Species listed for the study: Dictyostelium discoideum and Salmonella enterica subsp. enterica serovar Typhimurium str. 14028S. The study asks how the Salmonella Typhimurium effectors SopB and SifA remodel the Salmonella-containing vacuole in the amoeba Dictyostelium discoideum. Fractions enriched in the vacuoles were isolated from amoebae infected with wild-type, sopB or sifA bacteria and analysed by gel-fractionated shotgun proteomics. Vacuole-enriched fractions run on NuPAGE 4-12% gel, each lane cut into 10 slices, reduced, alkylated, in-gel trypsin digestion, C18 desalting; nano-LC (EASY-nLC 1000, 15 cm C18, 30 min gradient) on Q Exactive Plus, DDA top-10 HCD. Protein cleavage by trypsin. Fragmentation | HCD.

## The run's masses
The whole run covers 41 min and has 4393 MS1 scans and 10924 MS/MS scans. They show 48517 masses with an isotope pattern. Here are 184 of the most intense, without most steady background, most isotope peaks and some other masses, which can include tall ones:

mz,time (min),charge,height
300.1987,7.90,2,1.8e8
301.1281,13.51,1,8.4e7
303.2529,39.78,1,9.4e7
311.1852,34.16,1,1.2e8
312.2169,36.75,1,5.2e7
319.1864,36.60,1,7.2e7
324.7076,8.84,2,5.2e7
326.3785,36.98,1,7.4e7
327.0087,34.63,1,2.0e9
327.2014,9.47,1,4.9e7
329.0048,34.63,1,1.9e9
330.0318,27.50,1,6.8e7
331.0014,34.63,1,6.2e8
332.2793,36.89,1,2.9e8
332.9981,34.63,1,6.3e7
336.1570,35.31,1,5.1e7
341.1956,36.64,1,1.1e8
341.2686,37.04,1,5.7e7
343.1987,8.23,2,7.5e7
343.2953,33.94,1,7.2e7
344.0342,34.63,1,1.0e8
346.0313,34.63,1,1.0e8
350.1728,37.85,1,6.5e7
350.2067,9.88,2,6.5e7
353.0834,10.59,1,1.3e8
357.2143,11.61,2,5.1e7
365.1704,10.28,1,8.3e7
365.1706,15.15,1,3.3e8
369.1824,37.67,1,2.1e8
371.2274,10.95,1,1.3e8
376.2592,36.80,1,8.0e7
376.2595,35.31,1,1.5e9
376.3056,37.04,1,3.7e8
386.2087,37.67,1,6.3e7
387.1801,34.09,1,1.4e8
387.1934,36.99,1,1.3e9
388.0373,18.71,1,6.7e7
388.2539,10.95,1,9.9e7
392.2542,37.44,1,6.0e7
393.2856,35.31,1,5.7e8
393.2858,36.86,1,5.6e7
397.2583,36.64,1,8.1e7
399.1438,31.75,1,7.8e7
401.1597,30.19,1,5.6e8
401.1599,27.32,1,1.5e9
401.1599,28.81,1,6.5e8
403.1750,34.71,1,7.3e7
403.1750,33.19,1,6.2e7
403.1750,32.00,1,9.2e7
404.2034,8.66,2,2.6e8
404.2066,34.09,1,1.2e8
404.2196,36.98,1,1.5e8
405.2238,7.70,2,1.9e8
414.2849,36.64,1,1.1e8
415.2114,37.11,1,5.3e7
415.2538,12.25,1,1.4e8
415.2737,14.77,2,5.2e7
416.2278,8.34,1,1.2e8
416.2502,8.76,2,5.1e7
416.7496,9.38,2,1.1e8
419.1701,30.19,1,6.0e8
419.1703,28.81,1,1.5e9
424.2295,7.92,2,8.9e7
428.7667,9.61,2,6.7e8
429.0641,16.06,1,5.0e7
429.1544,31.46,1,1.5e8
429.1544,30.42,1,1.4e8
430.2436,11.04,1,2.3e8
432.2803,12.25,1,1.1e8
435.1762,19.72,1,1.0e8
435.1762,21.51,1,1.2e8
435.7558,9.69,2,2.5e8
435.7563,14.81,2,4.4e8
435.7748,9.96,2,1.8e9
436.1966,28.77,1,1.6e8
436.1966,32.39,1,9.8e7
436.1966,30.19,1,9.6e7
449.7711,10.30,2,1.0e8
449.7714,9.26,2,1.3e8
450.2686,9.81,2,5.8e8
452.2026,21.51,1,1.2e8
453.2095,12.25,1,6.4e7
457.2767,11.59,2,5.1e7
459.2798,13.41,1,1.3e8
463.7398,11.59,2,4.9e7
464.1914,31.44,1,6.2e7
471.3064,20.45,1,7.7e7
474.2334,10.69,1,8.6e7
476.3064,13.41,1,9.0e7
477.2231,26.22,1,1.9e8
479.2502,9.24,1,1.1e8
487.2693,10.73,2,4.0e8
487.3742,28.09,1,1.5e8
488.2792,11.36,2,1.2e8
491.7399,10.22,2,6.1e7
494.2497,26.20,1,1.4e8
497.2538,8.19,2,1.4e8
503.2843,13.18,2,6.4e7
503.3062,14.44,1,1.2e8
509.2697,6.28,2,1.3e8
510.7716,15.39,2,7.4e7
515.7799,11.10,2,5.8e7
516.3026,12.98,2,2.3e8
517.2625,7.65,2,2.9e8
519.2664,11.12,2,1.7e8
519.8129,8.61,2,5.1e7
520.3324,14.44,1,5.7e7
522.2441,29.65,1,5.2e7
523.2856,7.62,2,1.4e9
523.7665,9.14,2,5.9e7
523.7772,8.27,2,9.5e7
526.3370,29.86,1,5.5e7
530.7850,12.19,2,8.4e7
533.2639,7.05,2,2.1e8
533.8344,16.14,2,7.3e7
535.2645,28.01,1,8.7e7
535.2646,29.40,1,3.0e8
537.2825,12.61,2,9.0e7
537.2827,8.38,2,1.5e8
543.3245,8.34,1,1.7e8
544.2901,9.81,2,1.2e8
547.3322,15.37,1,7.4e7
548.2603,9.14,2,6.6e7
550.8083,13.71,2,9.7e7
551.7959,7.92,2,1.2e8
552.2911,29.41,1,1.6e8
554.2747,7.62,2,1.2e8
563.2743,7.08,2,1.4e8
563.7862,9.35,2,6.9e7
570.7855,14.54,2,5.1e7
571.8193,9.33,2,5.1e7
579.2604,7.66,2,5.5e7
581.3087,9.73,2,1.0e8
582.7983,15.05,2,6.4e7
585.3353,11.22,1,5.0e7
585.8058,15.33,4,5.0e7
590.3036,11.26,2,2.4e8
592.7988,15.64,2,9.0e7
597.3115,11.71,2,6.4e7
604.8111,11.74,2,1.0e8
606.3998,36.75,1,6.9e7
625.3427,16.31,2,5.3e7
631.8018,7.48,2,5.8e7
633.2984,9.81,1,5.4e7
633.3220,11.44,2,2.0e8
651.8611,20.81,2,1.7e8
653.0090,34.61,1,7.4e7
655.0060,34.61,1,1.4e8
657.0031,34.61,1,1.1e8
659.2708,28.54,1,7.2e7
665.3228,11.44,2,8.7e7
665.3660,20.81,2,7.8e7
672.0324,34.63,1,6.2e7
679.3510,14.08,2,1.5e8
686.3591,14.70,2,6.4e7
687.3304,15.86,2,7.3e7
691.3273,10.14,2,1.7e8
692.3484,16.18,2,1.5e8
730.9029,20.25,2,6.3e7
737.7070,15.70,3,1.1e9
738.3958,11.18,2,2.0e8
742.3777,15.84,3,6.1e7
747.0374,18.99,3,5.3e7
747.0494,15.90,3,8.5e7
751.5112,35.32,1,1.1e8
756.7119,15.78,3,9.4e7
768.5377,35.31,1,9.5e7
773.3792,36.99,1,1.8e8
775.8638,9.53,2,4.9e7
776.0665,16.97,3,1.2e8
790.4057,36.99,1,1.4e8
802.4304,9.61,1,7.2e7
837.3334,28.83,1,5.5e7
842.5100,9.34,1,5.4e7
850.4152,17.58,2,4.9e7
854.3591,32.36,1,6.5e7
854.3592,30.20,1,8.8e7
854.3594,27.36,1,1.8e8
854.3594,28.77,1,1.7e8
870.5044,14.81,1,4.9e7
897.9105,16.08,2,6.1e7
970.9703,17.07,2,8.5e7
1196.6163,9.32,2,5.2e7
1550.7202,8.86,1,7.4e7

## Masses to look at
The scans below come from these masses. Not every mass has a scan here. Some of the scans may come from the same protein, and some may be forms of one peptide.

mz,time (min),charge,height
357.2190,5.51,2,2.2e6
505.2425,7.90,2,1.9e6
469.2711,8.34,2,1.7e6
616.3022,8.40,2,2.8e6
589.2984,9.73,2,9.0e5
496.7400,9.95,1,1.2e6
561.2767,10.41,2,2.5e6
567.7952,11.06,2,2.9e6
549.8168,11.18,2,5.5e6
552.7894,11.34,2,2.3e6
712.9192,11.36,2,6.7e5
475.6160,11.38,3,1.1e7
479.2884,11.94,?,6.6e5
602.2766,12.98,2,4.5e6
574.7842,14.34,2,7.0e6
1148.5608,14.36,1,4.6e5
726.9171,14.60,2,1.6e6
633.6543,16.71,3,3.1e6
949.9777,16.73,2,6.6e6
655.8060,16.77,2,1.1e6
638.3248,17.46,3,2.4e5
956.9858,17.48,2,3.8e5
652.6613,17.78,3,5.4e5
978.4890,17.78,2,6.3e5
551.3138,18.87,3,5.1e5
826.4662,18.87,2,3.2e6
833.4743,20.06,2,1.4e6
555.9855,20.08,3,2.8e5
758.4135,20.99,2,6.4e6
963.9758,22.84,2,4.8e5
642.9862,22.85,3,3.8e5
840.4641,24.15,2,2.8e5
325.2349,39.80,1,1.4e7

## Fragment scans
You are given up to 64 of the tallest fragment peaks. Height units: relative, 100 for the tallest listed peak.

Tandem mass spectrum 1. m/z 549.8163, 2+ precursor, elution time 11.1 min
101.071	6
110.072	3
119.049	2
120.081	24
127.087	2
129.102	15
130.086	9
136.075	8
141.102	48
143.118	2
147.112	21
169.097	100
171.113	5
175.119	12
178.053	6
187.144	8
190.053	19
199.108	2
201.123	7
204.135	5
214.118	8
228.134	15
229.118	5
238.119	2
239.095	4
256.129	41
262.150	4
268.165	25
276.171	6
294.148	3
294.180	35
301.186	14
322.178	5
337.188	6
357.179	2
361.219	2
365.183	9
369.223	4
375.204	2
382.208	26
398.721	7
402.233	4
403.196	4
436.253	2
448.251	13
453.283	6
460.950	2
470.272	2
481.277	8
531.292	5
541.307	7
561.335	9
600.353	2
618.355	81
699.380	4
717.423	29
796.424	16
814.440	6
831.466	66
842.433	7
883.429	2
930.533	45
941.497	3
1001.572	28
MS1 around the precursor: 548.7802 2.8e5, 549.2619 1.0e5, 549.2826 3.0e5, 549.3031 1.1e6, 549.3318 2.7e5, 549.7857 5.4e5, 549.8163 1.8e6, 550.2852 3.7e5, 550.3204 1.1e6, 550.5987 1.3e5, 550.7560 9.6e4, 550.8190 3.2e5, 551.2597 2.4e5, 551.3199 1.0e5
Peaks accounted for:
* 141.102 = a2
* 143.118 = int(AV-CO)
* 169.097 = b2
* 171.113 = int(AV)
* 175.119 = y1
* 201.123 = int(LS)
* 214.118 = int(VN)
* 262.150 = y2
* 268.165 = b3
* 361.219 = y3
* 365.183 = b4-NH3
* 382.208 = b4
* 448.251 = y4
* 453.283 = a5
* 481.277 = b5
* 541.307 = precursor-NH3(2+)
* 561.335 = y5
* 618.355 = y6
* 717.423 = y7
* 814.440 = y8-NH3
* 831.466 = y8
* 930.533 = y9
* 1001.572 = y10
Candidate peptides:
#1 PAVNVGLSVSR 99%
Protein: ATP synthase subunit alpha, mitochondrial (atp1, Q9XPJ9)

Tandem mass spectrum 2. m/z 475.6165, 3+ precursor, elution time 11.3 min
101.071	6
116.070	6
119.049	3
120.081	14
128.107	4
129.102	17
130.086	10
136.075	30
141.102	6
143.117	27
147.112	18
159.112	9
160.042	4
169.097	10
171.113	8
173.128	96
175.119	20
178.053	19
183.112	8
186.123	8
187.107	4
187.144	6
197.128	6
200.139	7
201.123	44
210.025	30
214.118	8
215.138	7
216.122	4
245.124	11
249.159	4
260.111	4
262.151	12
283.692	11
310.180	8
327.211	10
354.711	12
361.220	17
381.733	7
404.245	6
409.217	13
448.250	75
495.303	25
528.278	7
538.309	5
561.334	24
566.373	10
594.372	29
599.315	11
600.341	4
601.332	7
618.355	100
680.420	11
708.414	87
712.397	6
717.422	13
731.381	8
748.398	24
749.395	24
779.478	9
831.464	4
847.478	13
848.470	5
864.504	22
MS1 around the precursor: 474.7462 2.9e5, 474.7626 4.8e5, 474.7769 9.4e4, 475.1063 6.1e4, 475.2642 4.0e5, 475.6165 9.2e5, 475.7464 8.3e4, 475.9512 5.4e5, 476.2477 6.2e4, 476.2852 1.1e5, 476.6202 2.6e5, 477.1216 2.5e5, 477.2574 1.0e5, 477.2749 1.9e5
Against scan 1, this peptide measures about 326.21 Da heavier. The peaks in common include scan 1's y1, y2, y3, y4, y5, y6, y7 and y8. Shifted by that mass: that scan's b2 to 495.303 (b5 here), b3 to 594.372 (b6 here), b4 to 708.414 (b7 here).
Peaks accounted for:
* 141.102 = int(PA-CO)
* 143.117 = a2
* 159.112 = int(SV-CO)
* 169.097 = int(PA)
* 171.113 = b2
* 173.128 = int(LS-CO)
* 175.119 = y1
* 183.112 = int(LS-H2O)
* 186.123 = int(VN-CO)
* 187.107 = int(SV)
* 201.123 = int(LS)
* 214.118 = int(VN)
* 245.124 = y2-NH3
* 262.151 = y2
* 327.211 = b3
* 354.711 = b7(2+)
* 361.220 = y3
* 404.245 = b8(2+)
* 448.250 = y4
* 495.303 = b5
* 561.334 = y5
* 566.373 = a6
* 594.372 = b6
* 600.341 = y6-H2O
* 601.332 = y6-NH3
* 618.355 = y6
* 680.420 = a7
* 708.414 = b7
* 717.422 = y7
* 831.464 = y8
* 847.478 = b9-NH3
* 864.504 = b9
Candidate peptides:
#1 GIRPAVNVGLSVSR 99%
Protein: ATP synthase subunit alpha, mitochondrial (atp1, Q9XPJ9)

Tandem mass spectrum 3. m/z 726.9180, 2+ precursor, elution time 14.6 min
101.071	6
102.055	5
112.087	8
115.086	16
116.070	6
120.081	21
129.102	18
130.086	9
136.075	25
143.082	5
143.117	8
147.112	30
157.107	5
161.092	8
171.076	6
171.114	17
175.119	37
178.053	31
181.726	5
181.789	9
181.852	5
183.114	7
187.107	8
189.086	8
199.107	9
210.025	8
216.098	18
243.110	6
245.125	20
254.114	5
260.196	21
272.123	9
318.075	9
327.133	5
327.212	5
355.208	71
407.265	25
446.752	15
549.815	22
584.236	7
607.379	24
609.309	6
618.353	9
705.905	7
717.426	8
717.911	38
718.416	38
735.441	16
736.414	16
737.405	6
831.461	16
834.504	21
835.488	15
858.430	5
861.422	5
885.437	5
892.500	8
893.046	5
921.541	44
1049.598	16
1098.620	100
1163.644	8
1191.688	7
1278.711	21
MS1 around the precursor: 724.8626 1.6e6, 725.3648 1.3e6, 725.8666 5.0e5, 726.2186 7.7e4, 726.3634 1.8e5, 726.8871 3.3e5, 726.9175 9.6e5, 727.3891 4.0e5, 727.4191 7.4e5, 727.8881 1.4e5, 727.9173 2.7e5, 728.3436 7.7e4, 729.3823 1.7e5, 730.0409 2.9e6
Against scan 2, this peptide measures about 27.99 Da heavier. The peaks in common include scan 2's y1, y6, y7 and y8. Shifted by that mass: scan 2's b2 to 199.107, b3 to 355.208, b7 to 736.414, b9 to 892.500.
Peaks accounted for:
* 112.087 = R-NH3 immonium
* 157.107 = y1-H2O
* 171.114 = a2
* 175.119 = y1
* 187.107 = int(SV)
* 199.107 = b2
* 245.125 = y2-NH3
* 327.212 = a3
* 355.208 = b3
* 446.752 = b9(2+)
* 549.815 = y11(2+)
* 618.353 = y6
* 717.426 = y7
* 717.911 = precursor-H2O(2+)
* 718.416 = precursor-NH3(2+)
* 736.414 = b7
* 831.461 = y8
* 835.488 = b8
* 892.500 = b9
* 1098.620 = y11
* 1191.688 = b12
* 1278.711 = b13
Candidate peptides:
#1 [+27.9949]-GIRPAVNVGLSVSR 70%
Protein: ATP synthase subunit alpha, mitochondrial (atp1, Q9XPJ9), if the peptide is right

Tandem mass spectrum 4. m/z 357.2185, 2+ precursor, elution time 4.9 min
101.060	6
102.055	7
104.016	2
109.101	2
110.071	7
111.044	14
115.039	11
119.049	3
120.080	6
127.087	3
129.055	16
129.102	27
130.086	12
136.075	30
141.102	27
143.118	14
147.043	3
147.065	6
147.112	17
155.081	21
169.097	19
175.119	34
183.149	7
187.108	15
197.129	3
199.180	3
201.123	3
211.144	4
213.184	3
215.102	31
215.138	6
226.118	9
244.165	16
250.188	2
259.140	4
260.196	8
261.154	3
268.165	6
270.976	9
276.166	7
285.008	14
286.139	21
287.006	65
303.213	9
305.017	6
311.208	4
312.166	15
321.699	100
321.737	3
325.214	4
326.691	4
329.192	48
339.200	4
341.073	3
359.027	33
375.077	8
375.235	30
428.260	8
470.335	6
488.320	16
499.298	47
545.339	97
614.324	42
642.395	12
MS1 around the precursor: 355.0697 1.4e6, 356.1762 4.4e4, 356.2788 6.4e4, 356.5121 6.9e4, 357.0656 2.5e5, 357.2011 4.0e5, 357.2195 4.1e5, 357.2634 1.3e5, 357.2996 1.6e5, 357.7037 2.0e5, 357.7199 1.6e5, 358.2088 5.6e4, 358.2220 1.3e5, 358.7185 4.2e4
Peaks accounted for:
* 141.102 = a2
* 169.097 = b2
* 175.119 = y1
* 226.118 = b3
* 259.140 = y2-NH3
* 268.165 = int(PGI)
* 276.166 = y2
* 311.208 = a4
* 321.699 = y6(2+)
* 339.200 = b4
* 375.235 = y3
* 488.320 = y4
* 545.339 = y5
* 642.395 = y6
Candidate peptides:
#1 APGIVTR 99%
Protein: ATP synthase subunit alpha, mitochondrial (atp1, Q9XPJ9)

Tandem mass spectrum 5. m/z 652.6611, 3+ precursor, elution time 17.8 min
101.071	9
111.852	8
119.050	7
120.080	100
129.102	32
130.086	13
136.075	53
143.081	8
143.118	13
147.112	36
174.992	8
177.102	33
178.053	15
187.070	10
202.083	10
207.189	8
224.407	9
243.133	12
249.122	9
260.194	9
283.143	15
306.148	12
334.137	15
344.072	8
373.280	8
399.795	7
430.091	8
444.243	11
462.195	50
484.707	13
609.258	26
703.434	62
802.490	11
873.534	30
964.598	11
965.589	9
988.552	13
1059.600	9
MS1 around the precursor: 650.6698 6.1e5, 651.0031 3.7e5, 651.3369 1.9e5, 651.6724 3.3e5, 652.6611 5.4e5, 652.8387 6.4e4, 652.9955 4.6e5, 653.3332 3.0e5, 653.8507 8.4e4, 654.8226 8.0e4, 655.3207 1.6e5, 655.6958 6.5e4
Peaks accounted for:
* 101.071 = Q immonium
* 120.080 = F immonium
* 129.102 = y1-H2O
* 130.086 = y1-NH3
* 147.112 = y1
* 177.102 = a1
* 187.070 = int(AD)
* 202.083 = int(SN)
* 260.194 = y2
* 306.148 = a2
* 334.137 = b2
* 373.280 = y3
* 444.243 = int(TTQI)
* 462.195 = b3
* 609.258 = b4
* 703.434 = y6
* 802.490 = y7
* 873.534 = y8
* 988.552 = y9
* 1059.600 = y10
Candidate peptides:
#1 [+57.0215]-FEQFSSNADAVTTQILK 60%
#2 FE[+57.0215]QFSSNADAVTTQILK 10%
Protein: ATP synthase subunit alpha, mitochondrial (atp1, Q9XPJ9), if the peptide is right

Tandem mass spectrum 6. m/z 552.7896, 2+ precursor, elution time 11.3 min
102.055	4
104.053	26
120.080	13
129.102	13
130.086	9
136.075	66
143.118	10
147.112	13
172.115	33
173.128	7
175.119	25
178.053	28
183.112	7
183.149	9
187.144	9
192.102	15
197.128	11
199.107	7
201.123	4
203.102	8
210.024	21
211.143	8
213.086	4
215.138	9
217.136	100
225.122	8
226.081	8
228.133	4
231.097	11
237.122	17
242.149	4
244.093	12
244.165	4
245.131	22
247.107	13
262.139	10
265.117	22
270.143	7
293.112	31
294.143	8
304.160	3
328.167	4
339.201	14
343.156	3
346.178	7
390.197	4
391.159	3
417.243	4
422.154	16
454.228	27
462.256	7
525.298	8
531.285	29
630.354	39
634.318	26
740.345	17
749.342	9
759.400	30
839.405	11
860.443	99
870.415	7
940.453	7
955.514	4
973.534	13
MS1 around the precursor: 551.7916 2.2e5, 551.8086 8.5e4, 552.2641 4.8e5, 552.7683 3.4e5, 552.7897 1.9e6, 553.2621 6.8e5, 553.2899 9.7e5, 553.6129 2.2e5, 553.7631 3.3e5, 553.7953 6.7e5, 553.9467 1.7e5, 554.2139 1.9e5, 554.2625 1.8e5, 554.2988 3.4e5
Peaks accounted for:
* 102.055 = E immonium
* 104.053 = M immonium
* 175.119 = y1
* 217.136 = a2
* 245.131 = b2
* 304.160 = y2
* 328.167 = b3-H2O
* 346.178 = b3
* 417.243 = y3
* 531.285 = y4
* 630.354 = y5
* 759.400 = y6
* 860.443 = y7
* 955.514 = y8-H2O
* 973.534 = y8
Candidate peptides:
#1 MLTEVNIER 99%
Protein: ATP synthase subunit alpha, mitochondrial (atp1, Q9XPJ9)

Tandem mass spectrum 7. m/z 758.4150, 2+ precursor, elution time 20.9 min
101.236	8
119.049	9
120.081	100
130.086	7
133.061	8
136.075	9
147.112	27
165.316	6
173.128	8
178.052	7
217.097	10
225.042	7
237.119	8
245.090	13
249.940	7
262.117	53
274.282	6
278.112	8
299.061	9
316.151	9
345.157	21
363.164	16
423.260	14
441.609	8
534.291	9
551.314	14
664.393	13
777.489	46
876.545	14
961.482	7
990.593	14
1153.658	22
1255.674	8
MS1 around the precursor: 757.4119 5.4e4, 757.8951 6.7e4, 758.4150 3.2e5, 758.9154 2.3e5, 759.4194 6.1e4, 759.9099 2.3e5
Peaks accounted for:
* 120.081 = F immonium
* 130.086 = y1-NH3
* 136.075 = Y immonium
* 147.112 = y1
* 245.090 = b2-NH3
* 262.117 = b2
* 278.112 = int(YN)
* 345.157 = b3-H2O
* 363.164 = b3
* 423.260 = y3
* 534.291 = y4-NH3
* 551.314 = y4
* 664.393 = y5
* 777.489 = y6
* 876.545 = y7
* 990.593 = y8
* 1153.658 = y9
Candidate peptides:
#1 FNTYNVLLQYIK 99%
Protein: ATP synthase subunit alpha, mitochondrial (atp1, Q9XPJ9)

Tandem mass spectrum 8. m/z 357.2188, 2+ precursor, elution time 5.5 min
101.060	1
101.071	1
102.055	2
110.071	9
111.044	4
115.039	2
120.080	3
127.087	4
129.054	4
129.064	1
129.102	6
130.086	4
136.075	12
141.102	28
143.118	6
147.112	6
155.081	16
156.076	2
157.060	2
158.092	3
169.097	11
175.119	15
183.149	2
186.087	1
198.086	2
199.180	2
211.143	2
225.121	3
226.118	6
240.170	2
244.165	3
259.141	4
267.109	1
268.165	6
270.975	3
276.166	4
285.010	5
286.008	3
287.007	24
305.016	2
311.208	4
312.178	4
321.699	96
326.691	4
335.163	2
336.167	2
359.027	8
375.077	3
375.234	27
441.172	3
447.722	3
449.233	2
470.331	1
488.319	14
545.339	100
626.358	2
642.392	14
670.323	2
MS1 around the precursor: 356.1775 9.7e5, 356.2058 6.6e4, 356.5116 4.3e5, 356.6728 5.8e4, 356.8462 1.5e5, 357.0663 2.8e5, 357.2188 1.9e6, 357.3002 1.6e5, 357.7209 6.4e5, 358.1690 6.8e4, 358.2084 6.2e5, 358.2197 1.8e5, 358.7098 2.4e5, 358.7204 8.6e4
Same precursor as scan 4. Shared peaks include scan 4's b3, y1, y2, y3, y4, y5, y6 and y6(2+).
Peaks accounted for:
* 127.087 = int(PG-CO)
* 141.102 = a2
* 155.081 = int(PG)
* 158.092 = y1-NH3
* 169.097 = b2
* 175.119 = y1
* 226.118 = b3
* 259.141 = y2-NH3
* 268.165 = int(PGI)
* 276.166 = y2
* 321.699 = y6(2+)
* 375.234 = y3
* 488.319 = y4
* 545.339 = y5
* 642.392 = y6
Candidate peptides:
#1 APGIVTR 99%
Protein: ATP synthase subunit alpha, mitochondrial (atp1, Q9XPJ9)

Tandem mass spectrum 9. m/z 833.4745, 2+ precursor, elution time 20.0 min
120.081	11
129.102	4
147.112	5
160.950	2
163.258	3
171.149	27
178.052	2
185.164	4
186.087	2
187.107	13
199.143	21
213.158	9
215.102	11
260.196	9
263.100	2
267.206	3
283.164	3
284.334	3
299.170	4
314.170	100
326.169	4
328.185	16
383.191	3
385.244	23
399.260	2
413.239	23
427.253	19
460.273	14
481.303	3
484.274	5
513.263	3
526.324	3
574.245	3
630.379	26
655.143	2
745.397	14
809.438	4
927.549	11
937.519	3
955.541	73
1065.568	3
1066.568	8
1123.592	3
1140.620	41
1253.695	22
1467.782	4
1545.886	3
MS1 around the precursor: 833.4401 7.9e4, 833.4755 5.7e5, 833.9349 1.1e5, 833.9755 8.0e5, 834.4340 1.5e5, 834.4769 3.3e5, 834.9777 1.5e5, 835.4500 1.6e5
Peaks accounted for:
* 129.102 = y1-H2O
* 147.112 = y1
* 171.149 = a2
* 185.164 = int(VL-CO)
* 186.087 = int(GQ)
* 187.107 = int(VD-CO)
* 199.143 = b2
* 213.158 = int(VL)
* 215.102 = int(VD)
* 260.196 = y2
* 299.170 = int(LGQ)
* 314.170 = b3
* 326.169 = int(PID)
* 328.185 = int(DVL)
* 383.191 = int(PIDG)
* 385.244 = y3-H2O
* 413.239 = b4
* 427.253 = int(VDVL)
* 460.273 = y4
* 526.324 = b5
* 630.379 = y6
* 955.541 = y9
* 1066.568 = y10-NH3
* 1123.592 = y11-NH3
* 1140.620 = y11
* 1253.695 = y12
Candidate peptides:
#1 VVDVLGQPIDGLGE[+14.0157]LK 90%
Protein: ATP synthase subunit alpha, mitochondrial (atp1, Q9XPJ9)

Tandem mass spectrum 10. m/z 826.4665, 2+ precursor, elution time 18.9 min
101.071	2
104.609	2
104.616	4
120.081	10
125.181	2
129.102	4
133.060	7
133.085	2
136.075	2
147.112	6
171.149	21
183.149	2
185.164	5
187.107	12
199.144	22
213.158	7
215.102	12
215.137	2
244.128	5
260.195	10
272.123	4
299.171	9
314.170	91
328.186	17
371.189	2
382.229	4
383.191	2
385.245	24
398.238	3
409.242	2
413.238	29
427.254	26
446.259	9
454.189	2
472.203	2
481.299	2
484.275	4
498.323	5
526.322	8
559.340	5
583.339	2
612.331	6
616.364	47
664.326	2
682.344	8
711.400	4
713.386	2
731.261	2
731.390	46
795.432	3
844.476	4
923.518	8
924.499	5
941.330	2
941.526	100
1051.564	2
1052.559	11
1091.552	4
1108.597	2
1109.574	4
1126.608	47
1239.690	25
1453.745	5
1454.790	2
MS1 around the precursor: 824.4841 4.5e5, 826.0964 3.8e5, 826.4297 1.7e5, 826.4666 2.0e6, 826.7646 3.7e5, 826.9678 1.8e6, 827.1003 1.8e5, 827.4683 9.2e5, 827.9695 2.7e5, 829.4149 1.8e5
Compared with scan 9, this peptide measures about 14.02 Da lighter. Shared peaks include scan 9's b2, b3, b4, b5, y1 and y2. Shifted by that mass: scan 9's y4 to 446.259, y6 to 616.364, y9 to 941.526, y11 to 1126.608, y12 to 1239.690.
Peaks accounted for:
* 101.071 = Q immonium
* 129.102 = y1-H2O
* 147.112 = y1
* 171.149 = a2
* 185.164 = int(VL-CO)
* 187.107 = int(VD-CO)
* 199.144 = b2
* 213.158 = int(VL)
* 215.102 = int(VD)
* 260.195 = y2
* 299.171 = int(LGQ)
* 314.170 = b3
* 328.186 = int(DVL)
* 383.191 = int(PIDG)
* 385.245 = a4
* 398.238 = int(VLGQ)
* 413.238 = b4
* 427.254 = int(VDVL)
* 446.259 = y4
* 498.323 = a5
* 526.322 = b5
* 559.340 = y5
* 583.339 = b6
* 616.364 = y6
* 711.400 = b7
* 713.386 = y7-H2O
* 731.390 = y7
* 844.476 = y8
* 923.518 = y9-H2O
* 924.499 = y9-NH3
* 941.526 = y9
* 1052.559 = y10-NH3
* 1108.597 = y11-H2O
* 1109.574 = y11-NH3
* 1126.608 = y11
* 1239.690 = y12
Candidate peptides:
#1 VVDVLGQPIDGLGELK 99%
Protein: ATP synthase subunit alpha, mitochondrial (atp1, Q9XPJ9)

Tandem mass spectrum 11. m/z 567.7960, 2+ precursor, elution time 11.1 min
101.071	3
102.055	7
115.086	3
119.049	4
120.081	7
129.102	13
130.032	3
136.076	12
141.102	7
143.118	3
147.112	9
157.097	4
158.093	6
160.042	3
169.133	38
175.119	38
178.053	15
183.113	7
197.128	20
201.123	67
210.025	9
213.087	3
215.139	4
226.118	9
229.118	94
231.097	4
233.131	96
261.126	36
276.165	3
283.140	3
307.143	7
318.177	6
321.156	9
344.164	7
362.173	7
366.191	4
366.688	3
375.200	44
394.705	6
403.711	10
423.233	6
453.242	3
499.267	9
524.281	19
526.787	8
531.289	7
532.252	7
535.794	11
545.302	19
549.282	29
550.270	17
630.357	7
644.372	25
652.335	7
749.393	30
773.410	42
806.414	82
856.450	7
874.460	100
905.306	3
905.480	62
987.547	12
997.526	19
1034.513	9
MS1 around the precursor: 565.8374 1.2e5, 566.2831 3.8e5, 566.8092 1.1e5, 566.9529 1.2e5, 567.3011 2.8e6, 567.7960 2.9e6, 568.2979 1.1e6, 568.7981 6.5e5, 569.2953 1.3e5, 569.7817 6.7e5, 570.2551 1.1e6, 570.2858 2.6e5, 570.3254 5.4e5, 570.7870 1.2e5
Peaks accounted for:
* 102.055 = E immonium
* 158.093 = y1-NH3
* 175.119 = y1
* 197.128 = b2-CH4SO
* 233.131 = a2
* 261.126 = b2
* 318.177 = y2
* 344.164 = b3-H2O
* 362.173 = b3
* 535.794 = precursor-CH4SO(2+)
* 545.302 = y4
* 644.372 = y5
* 773.410 = y6
* 856.450 = y7-H2O
* 874.460 = y7
* 987.547 = y8
Candidate peptides:
#1 M[+15.9949]LTEVNIE[+14.0157]R 90%
Protein: ATP synthase subunit alpha, mitochondrial (atp1, Q9XPJ9)

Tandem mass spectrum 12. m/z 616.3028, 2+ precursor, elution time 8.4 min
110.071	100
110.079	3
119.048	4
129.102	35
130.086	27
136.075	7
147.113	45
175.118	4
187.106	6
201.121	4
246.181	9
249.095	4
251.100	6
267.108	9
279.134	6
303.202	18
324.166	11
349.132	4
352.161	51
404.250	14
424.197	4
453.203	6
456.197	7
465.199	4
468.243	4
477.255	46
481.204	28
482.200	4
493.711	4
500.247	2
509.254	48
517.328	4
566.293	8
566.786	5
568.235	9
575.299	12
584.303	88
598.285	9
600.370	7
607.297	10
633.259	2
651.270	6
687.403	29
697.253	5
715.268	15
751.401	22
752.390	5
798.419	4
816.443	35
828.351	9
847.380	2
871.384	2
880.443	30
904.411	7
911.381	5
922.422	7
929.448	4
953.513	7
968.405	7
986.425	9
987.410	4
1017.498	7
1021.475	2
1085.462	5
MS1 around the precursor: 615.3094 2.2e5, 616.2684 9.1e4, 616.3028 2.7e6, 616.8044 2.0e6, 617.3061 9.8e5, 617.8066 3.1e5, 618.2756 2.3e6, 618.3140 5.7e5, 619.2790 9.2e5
Peaks accounted for:
* 110.071 = H immonium
* 129.102 = y1-H2O
* 130.086 = y1-NH3
* 147.113 = y1
* 187.106 = a2
* 246.181 = y2
* 267.108 = int(HE)
* 303.202 = y3
* 324.166 = a3
* 349.132 = b6-H2O(2+)
* 352.161 = b3
* 404.250 = y4
* 456.197 = b8-H2O(2+)
* 477.255 = y9-CH4SO(2+)
* 481.204 = b4
* 493.711 = b9(2+)
* 500.247 = y9-H2O(2+)
* 509.254 = y9(2+)
* 517.328 = y5
* 568.235 = b5
* 584.303 = precursor-CH4SO(2+)
* 600.370 = y6-CH4SO
* 607.297 = precursor-H2O(2+)
* 651.270 = b6-CH4SO
* 687.403 = y7-CH4SO
* 697.253 = b6-H2O
* 715.268 = b6
* 751.401 = y7
* 816.443 = y8-CH4SO
* 828.351 = b7
* 880.443 = y8
* 922.422 = b9-CH4SO
* 968.405 = b9-H2O
* 986.425 = b9
* 1017.498 = y9
Candidate peptides:
#1 [+27.9949]-SVHESM[+15.9949]LTGVK 75%
#2 S[+27.9949]VHESM[+15.9949]LTGVK 10%
Protein: ATP synthase subunit alpha, mitochondrial (atp1, Q9XPJ9)

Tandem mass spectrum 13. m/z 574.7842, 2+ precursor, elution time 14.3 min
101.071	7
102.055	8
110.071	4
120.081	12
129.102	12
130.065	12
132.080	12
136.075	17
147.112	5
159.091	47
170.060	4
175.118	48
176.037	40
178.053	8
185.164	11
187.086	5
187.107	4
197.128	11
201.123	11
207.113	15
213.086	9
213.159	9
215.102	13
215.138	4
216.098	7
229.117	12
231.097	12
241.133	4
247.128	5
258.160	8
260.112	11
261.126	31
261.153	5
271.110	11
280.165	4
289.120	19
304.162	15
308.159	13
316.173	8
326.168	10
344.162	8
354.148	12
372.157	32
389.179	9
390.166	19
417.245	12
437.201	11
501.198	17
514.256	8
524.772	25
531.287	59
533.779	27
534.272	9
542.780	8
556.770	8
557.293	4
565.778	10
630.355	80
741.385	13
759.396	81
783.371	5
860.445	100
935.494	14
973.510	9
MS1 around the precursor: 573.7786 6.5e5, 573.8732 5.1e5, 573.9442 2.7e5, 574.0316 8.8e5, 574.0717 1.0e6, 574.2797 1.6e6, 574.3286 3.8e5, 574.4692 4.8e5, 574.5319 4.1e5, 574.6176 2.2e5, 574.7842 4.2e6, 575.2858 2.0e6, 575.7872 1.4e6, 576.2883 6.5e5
Relative to scan 6, this peptide measures about 43.99 Da heavier. The peaks in common include scan 6's y1, y2, y3, y4, y5, y6 and y7. Moved by the same mass: scan 6's b2 to 289.120, b3 to 390.166.
Peaks accounted for:
* 102.055 = E immonium
* 175.118 = y1
* 176.037 = b1
* 197.128 = int(LT-H2O)
* 201.123 = int(EV-CO)
* 213.086 = int(TE-H2O)
* 215.138 = int(LT)
* 229.117 = int(EV)
* 231.097 = int(TE)
* 261.126 = a2
* 271.110 = b2-H2O
* 289.120 = b2
* 304.162 = y2
* 326.168 = b3-CH4SO
* 372.157 = b3-H2O
* 390.166 = b3
* 417.245 = y3
* 501.198 = b4-H2O
* 514.256 = y4-NH3
* 531.287 = y4
* 542.780 = precursor-CH4SO(2+)
* 565.778 = precursor-H2O(2+)
* 630.355 = y5
* 741.385 = y6-H2O
* 759.396 = y6
* 860.445 = y7
Candidate peptides:
#1 [+27.9949]-M[+15.9949]LTEVNIER 90%
Protein: ATP synthase subunit alpha, mitochondrial (atp1, Q9XPJ9)

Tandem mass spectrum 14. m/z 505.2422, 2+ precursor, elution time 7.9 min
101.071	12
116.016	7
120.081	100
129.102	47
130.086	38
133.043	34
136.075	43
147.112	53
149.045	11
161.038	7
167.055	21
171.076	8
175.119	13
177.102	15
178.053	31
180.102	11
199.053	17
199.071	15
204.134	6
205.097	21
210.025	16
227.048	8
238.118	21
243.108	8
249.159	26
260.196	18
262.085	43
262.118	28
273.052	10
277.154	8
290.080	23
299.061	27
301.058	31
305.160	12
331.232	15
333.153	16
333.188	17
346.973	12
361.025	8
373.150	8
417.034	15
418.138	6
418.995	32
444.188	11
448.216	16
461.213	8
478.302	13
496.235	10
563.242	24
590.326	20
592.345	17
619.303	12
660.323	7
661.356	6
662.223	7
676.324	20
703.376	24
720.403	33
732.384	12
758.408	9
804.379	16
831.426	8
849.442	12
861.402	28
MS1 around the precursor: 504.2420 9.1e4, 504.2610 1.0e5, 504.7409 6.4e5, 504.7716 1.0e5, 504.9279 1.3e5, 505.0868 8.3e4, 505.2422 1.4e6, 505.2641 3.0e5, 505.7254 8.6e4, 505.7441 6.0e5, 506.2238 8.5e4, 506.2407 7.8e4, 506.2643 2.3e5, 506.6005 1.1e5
Peaks accounted for:
* 101.071 = Q immonium
* 120.081 = F immonium
* 129.102 = y1-H2O
* 130.086 = y1-NH3
* 133.043 = a1
* 147.112 = y1
* 260.196 = y2
* 262.085 = a2
* 290.080 = b2
* 331.232 = y3
* 333.153 = int(NFA)
* 418.138 = b3
* 461.213 = int(QNFA)
* 478.302 = y4
* 496.235 = precursor-H2O(2+)
* 592.345 = y5
* 662.223 = b5-NH3
* 703.376 = y6-NH3
* 720.403 = y6
* 831.426 = y7-H2O
* 849.442 = y7
Candidate peptides:
#1 C[+57.0215]EQNFAIK 99%
Protein: ATP synthase subunit alpha, mitochondrial (atp1, Q9XPJ9)

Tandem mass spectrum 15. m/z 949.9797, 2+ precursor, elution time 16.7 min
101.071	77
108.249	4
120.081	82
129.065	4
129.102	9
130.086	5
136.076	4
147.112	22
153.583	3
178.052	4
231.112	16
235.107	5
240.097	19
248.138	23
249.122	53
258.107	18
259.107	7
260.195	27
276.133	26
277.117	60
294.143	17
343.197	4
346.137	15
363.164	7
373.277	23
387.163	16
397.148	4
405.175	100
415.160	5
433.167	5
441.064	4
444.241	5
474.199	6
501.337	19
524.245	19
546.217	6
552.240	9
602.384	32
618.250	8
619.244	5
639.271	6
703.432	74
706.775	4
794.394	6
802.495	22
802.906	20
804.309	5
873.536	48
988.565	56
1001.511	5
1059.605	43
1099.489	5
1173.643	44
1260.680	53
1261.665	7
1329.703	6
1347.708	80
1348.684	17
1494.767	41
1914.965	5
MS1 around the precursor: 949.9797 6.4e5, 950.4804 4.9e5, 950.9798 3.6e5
Peaks accounted for:
* 101.071 = Q immonium
* 120.081 = F immonium
* 129.102 = y1-H2O
* 130.086 = y1-NH3
* 147.112 = y1
* 235.107 = int(FS)
* 240.097 = int(EQ-H2O)
* 248.138 = int(QF-CO)
* 249.122 = a2
* 258.107 = int(EQ)
* 259.107 = b2-H2O
* 260.195 = y2
* 276.133 = int(QF)
* 277.117 = b2
* 343.197 = int(TQI)
* 363.164 = int(QFS)
* 373.277 = y3
* 387.163 = b3-H2O
* 405.175 = b3
* 444.241 = int(TTQI)
* 501.337 = y4
* 524.245 = a4
* 552.240 = b4
* 602.384 = y5
* 639.271 = b5
* 703.432 = y6
* 802.495 = y7
* 802.906 = y15-H2O(2+)
* 873.536 = y8
* 988.565 = y9
* 1059.605 = y10
* 1173.643 = y11
* 1260.680 = y12
* 1329.703 = y13-H2O
* 1347.708 = y13
* 1494.767 = y14
Candidate peptides:
#1 FEQFSSNADAVTTQILK 99%
Protein: ATP synthase subunit alpha, mitochondrial (atp1, Q9XPJ9)

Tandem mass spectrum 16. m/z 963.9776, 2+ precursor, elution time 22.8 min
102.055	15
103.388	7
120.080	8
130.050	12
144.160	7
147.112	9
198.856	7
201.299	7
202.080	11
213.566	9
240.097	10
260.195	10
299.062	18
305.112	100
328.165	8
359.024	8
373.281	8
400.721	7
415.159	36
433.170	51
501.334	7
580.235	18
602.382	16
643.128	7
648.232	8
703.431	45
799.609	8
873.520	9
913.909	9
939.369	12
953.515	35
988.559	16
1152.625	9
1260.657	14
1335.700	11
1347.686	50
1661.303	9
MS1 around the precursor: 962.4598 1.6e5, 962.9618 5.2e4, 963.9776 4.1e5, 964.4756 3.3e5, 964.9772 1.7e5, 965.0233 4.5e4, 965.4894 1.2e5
Relative to scan 15, this peptide measures about 28.00 Da heavier. The peaks in common include that scan's y3, y4, y5, y6, y8, y9, y12 and y13. Moved by the same mass: scan 15's b2 to 305.112, b3 to 433.170, b4 to 580.235.
Peaks accounted for:
* 102.055 = E immonium
* 120.080 = F immonium
* 147.112 = y1
* 202.080 = int(SN)
* 260.195 = y2
* 305.112 = b2
* 373.281 = y3
* 415.159 = b3-H2O
* 433.170 = b3
* 501.334 = y4
* 580.235 = b4
* 602.382 = y5
* 703.431 = y6
* 873.520 = y8
* 939.369 = b8
* 988.559 = y9
* 1260.657 = y12
* 1347.686 = y13
Candidate peptides:
#1 [+27.9949]-FEQFSSNADAVTTQILK 85%
Protein: ATP synthase subunit alpha, mitochondrial (atp1, Q9XPJ9)

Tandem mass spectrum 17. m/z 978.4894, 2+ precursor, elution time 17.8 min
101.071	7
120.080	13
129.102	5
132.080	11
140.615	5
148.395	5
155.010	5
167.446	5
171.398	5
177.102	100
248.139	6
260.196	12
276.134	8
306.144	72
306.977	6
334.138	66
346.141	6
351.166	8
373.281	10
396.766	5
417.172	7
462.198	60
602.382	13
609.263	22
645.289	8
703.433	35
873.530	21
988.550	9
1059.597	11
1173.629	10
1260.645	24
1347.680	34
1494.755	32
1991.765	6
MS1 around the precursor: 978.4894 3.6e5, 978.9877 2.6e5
Against scan 15, this peptide measures about 57.02 Da heavier. The peaks in common include that scan's y5, y6, y8, y9, y10, y11, y13 and y14. Moved by the same mass: that scan's b2 to 334.138, b3 to 462.198, b4 to 609.263.
Peaks accounted for:
* 101.071 = Q immonium
* 120.080 = F immonium
* 129.102 = y1-H2O
* 177.102 = a1
* 248.139 = int(QF-CO)
* 260.196 = y2
* 276.134 = int(QF)
* 306.144 = a2
* 334.138 = b2
* 373.281 = y3
* 462.198 = b3
* 602.382 = y5
* 609.263 = b4
* 703.433 = y6
* 873.530 = y8
* 988.550 = y9
* 1059.597 = y10
* 1173.629 = y11
* 1347.680 = y13
* 1494.755 = y14
Candidate peptides:
#1 [+57.0215]-FEQFSSNADAVTTQILK 70%
Protein: ATP synthase subunit alpha, mitochondrial (atp1, Q9XPJ9), if the peptide is right

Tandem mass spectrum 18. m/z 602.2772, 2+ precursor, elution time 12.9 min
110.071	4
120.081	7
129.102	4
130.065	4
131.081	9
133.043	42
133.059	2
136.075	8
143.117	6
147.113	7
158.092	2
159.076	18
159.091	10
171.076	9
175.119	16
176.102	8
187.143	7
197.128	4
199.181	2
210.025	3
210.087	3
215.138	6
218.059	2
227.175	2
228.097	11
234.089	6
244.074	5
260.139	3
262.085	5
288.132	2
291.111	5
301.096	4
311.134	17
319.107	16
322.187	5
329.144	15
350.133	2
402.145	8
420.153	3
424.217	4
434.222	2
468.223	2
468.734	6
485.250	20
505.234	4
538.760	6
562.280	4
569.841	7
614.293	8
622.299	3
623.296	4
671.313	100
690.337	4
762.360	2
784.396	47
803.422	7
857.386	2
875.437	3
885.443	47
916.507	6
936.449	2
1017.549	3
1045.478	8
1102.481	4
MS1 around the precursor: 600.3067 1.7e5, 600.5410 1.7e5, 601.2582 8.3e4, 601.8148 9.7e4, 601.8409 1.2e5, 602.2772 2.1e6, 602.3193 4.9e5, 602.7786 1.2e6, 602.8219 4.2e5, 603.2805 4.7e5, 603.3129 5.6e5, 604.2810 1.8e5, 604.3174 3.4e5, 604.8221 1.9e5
Peaks accounted for:
* 120.081 = F immonium
* 131.081 = a2
* 133.043 = C(cam) immonium
* 136.075 = Y immonium
* 158.092 = y1-NH3
* 159.076 = b2
* 175.119 = y1
* 187.143 = int(TI-CO)
* 197.128 = int(TI-H2O)
* 215.138 = int(TI)
* 218.059 = int(GC[+57.0215])
* 234.089 = int(C[+57.0215]T-CO)
* 244.074 = int(C[+57.0215]T-H2O)
* 262.085 = int(C[+57.0215]T)
* 291.111 = a3
* 301.096 = b3-H2O
* 319.107 = b3
* 322.187 = y2
* 350.133 = int(GEY)
* 402.145 = b4-H2O
* 420.153 = b4
* 434.222 = y7-H2O(2+)
* 468.223 = y3-NH3
* 485.250 = y3
* 614.293 = y4
* 671.313 = y5
* 784.396 = y6
* 885.443 = y7
* 1045.478 = y8
Candidate peptides:
#1 TGC[+57.0215]TIGEYFR 99%
Protein: ATP synthase subunit alpha, mitochondrial (atp1, Q9XPJ9)

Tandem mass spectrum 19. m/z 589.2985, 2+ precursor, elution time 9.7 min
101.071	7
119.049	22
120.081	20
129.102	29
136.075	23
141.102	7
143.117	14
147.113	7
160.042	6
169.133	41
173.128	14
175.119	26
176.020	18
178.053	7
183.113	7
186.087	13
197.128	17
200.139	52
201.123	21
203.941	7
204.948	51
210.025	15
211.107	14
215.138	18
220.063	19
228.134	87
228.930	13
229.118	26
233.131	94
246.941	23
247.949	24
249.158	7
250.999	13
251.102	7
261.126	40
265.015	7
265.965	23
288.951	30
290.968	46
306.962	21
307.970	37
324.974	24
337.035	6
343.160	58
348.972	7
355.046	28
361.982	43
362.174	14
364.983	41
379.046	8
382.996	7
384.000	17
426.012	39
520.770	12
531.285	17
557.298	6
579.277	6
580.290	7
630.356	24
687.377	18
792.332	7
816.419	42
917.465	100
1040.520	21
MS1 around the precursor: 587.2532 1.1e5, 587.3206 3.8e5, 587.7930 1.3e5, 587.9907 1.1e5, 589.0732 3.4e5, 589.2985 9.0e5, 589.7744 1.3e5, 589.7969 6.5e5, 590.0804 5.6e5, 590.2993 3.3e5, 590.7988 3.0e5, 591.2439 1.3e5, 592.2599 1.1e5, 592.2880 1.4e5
Against scan 13, this peptide measures about 29.03 Da heavier. Shared peaks include that scan's y1, y4 and y5.
Peaks accounted for:
* 175.119 = y1
* 197.128 = b2-CH4SO
* 233.131 = a2
* 261.126 = b2
* 362.174 = b3
* 531.285 = y4
* 557.298 = precursor-CH4SO(2+)
* 580.290 = precursor-H2O(2+)
* 630.356 = y5
* 816.419 = y6
* 917.465 = y7
Candidate peptides:
#1 M[+15.9949]LTE[+57.0215]VNIER 70%
Protein: ATP synthase subunit alpha, mitochondrial (atp1, Q9XPJ9), if the peptide is right

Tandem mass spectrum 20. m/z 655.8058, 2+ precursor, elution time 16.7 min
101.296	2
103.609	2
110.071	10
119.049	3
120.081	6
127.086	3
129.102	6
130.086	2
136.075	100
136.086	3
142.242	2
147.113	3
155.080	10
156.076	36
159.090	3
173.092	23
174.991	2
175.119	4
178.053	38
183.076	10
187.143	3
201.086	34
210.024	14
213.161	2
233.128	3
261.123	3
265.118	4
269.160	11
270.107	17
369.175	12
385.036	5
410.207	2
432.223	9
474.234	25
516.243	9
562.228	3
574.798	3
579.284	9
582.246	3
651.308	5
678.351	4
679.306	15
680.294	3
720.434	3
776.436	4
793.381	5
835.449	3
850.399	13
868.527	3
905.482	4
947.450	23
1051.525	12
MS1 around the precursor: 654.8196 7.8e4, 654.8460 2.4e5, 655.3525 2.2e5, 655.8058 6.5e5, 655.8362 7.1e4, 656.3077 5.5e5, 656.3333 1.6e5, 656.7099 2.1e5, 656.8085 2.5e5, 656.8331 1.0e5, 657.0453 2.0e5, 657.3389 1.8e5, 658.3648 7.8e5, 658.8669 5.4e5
Peaks accounted for:
* 110.071 = H immonium
* 120.081 = F immonium
* 127.086 = int(PG-CO)
* 136.075 = Y immonium
* 155.080 = int(PG)
* 156.076 = y1
* 173.092 = a2
* 183.076 = b2-H2O
* 201.086 = b2
* 233.128 = int(YP-CO)
* 261.123 = int(YP)
* 269.160 = y2
* 270.107 = int(PGD)
* 369.175 = int(PGDV)
* 410.207 = int(VFY)
* 432.223 = y3
* 474.234 = y8(2+)
* 516.243 = int(PGDVF)
* 579.284 = y4
* 678.351 = y5
* 679.306 = int(PGDVFY)
* 793.381 = y6
* 850.399 = y7
* 947.450 = y8
Candidate peptides:
#1 EAYPGDVFYIH 99%
Protein: ATP synthase subunit alpha, mitochondrial (atp1, Q9XPJ9)

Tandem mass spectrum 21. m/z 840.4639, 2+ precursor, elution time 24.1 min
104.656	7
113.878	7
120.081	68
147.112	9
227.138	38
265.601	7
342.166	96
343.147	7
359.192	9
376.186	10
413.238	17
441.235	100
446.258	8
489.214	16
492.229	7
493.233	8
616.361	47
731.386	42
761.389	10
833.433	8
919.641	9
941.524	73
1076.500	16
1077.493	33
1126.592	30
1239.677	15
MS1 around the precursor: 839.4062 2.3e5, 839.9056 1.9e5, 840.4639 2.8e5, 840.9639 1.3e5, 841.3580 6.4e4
Against scan 10, this peptide measures about 27.99 Da heavier. Recurring here: scan 10's y1, y4, y6, y7, y9, y11 and y12. Moved by the same mass: scan 10's b2 to 227.138, b3 to 342.166, b4 to 441.235.
Peaks accounted for:
* 147.112 = y1
* 227.138 = b2
* 342.166 = b3
* 413.238 = a4
* 441.235 = b4
* 446.258 = y4
* 616.361 = y6
* 731.386 = y7
* 941.524 = y9
* 1126.592 = y11
* 1239.677 = y12
Candidate peptides:
#1 [+27.9949]-VVDVLGQPIDGLGELK 85%
Protein: ATP synthase subunit alpha, mitochondrial (atp1, Q9XPJ9)

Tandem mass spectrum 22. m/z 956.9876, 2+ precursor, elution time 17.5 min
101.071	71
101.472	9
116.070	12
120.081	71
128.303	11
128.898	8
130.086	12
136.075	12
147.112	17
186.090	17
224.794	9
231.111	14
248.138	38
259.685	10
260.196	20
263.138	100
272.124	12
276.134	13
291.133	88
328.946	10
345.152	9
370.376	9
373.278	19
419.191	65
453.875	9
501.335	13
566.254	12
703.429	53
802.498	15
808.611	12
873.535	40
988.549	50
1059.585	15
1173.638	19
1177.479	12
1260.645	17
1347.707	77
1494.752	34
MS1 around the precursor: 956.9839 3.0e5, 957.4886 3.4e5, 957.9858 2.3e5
Compared with scan 15, this peptide measures about 14.02 Da heavier. The peaks in common include that scan's y6, y7, y8, y9, y10, y11, y13 and y14. Moved by the same mass: that scan's b2 to 291.133, b3 to 419.191, b4 to 566.254.
Peaks accounted for:
* 101.071 = Q immonium
* 120.081 = F immonium
* 130.086 = y1-NH3
* 147.112 = y1
* 248.138 = int(QF-CO)
* 260.196 = y2
* 263.138 = a2
* 272.124 = int(E[+14.0157]Q)
* 276.134 = int(QF)
* 291.133 = b2
* 373.278 = y3
* 419.191 = b3
* 501.335 = y4
* 566.254 = b4
* 703.429 = y6
* 802.498 = y7
* 873.535 = y8
* 988.549 = y9
* 1059.585 = y10
* 1173.638 = y11
* 1347.707 = y13
* 1494.752 = y14
Candidate peptides:
#1 FE[+14.0157]QFSSNADAVTTQILK 90%
Protein: ATP synthase subunit alpha, mitochondrial (atp1, Q9XPJ9)

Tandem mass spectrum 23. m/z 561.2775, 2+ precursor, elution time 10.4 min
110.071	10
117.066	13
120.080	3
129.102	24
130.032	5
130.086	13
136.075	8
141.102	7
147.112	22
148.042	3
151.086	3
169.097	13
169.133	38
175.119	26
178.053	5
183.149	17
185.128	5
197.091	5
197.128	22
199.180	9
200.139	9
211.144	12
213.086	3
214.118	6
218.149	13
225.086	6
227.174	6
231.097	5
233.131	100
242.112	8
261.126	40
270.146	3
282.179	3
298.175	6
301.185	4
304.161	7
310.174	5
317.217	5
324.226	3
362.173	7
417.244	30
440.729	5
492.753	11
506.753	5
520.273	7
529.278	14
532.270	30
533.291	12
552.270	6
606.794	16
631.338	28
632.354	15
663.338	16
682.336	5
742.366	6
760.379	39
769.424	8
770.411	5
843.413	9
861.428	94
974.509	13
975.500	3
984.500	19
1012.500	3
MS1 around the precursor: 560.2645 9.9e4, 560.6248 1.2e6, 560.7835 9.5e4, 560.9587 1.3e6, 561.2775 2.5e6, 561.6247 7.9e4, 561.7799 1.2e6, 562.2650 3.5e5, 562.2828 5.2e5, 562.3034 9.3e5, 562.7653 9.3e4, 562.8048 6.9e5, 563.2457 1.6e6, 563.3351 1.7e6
Against scan 11, the neutral mass is about 13.04 Da lighter. Recurring here: that scan's b2, b3 and y1. Shifted by that mass: that scan's y4 to 532.270, y5 to 631.338, y6 to 760.379, y7 to 861.428, y8 to 974.509.
Peaks accounted for:
* 175.119 = y1
* 197.128 = b2-CH4SO
* 213.086 = int(TE-H2O)
* 231.097 = int(TE)
* 233.131 = a2
* 261.126 = b2
* 298.175 = b3-CH4SO
* 304.161 = y2
* 362.173 = b3
* 417.244 = y3
* 529.278 = precursor-CH4SO(2+)
* 532.270 = y4
* 552.270 = precursor-H2O(2+)
* 631.338 = y5
* 742.366 = y6-H2O
* 760.379 = y6
* 843.413 = y7-H2O
* 861.428 = y7
* 974.509 = y8
Candidate peptides:
#1 M[+15.9949]LTEVN[+0.9840]IER 99%
Protein: ATP synthase subunit alpha, mitochondrial (atp1, Q9XPJ9)

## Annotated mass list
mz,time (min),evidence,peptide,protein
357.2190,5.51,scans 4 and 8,APGIVTR,atp1
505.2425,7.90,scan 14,C[+57.0215]EQNFAIK,atp1
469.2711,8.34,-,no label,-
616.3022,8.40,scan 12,[+27.9949]-SVHESM[+15.9949]LTGVK (site uncertain),atp1
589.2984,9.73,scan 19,M[+15.9949]LTE[+57.0215]VNIER (uncertain),"atp1, if the peptide is right"
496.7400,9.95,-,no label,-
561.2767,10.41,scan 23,M[+15.9949]LTEVN[+0.9840]IER,atp1
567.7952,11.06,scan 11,M[+15.9949]LTEVNIE[+14.0157]R,atp1
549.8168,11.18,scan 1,PAVNVGLSVSR,atp1
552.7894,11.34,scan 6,MLTEVNIER,atp1
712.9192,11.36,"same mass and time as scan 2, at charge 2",GIRPAVNVGLSVSR,atp1
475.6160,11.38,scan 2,GIRPAVNVGLSVSR,atp1
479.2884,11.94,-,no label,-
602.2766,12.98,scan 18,TGC[+57.0215]TIGEYFR,atp1
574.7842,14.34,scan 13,[+27.9949]-M[+15.9949]LTEVNIER,atp1
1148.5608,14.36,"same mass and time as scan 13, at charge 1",[+27.9949]-M[+15.9949]LTEVNIER,atp1
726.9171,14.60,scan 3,[+27.9949]-GIRPAVNVGLSVSR (uncertain),"atp1, if the peptide is right"
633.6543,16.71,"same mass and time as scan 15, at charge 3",FEQFSSNADAVTTQILK,atp1
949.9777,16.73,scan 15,FEQFSSNADAVTTQILK,atp1
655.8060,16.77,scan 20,EAYPGDVFYIH,atp1
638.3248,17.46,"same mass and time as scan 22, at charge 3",FE[+14.0157]QFSSNADAVTTQILK,atp1
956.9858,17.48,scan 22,FE[+14.0157]QFSSNADAVTTQILK,atp1
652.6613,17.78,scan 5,[+57.0215]-FEQFSSNADAVTTQILK (uncertain),"atp1, if the peptide is right"
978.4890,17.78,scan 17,[+57.0215]-FEQFSSNADAVTTQILK (uncertain),"atp1, if the peptide is right"
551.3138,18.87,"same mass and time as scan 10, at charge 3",VVDVLGQPIDGLGELK,atp1
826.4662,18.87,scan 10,VVDVLGQPIDGLGELK,atp1
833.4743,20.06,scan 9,VVDVLGQPIDGLGE[+14.0157]LK,atp1
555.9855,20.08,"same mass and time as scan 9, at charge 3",VVDVLGQPIDGLGE[+14.0157]LK,atp1
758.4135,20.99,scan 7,FNTYNVLLQYIK,atp1
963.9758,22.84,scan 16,[+27.9949]-FEQFSSNADAVTTQILK,atp1
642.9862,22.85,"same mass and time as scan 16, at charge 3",[+27.9949]-FEQFSSNADAVTTQILK,atp1
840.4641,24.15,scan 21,[+27.9949]-VVDVLGQPIDGLGELK,atp1
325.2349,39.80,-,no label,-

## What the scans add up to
- Scans 1, 2, 4, 6, 7, 8, 9, 10, 11, 12, 13, 14, 15, 16, 18, 20, 21, 22 and 23: 11 peptides of ATP synthase subunit alpha, mitochondrial (atp1, Q9XPJ9). These scans cover residues 6-14, 17-28, 107-114, 123-138, 152-158, 160-170, 261-270, 304-314, 372-385 and 415-431 of its 519 residues. Scans 3, 5, 17 and 19 may belong here too.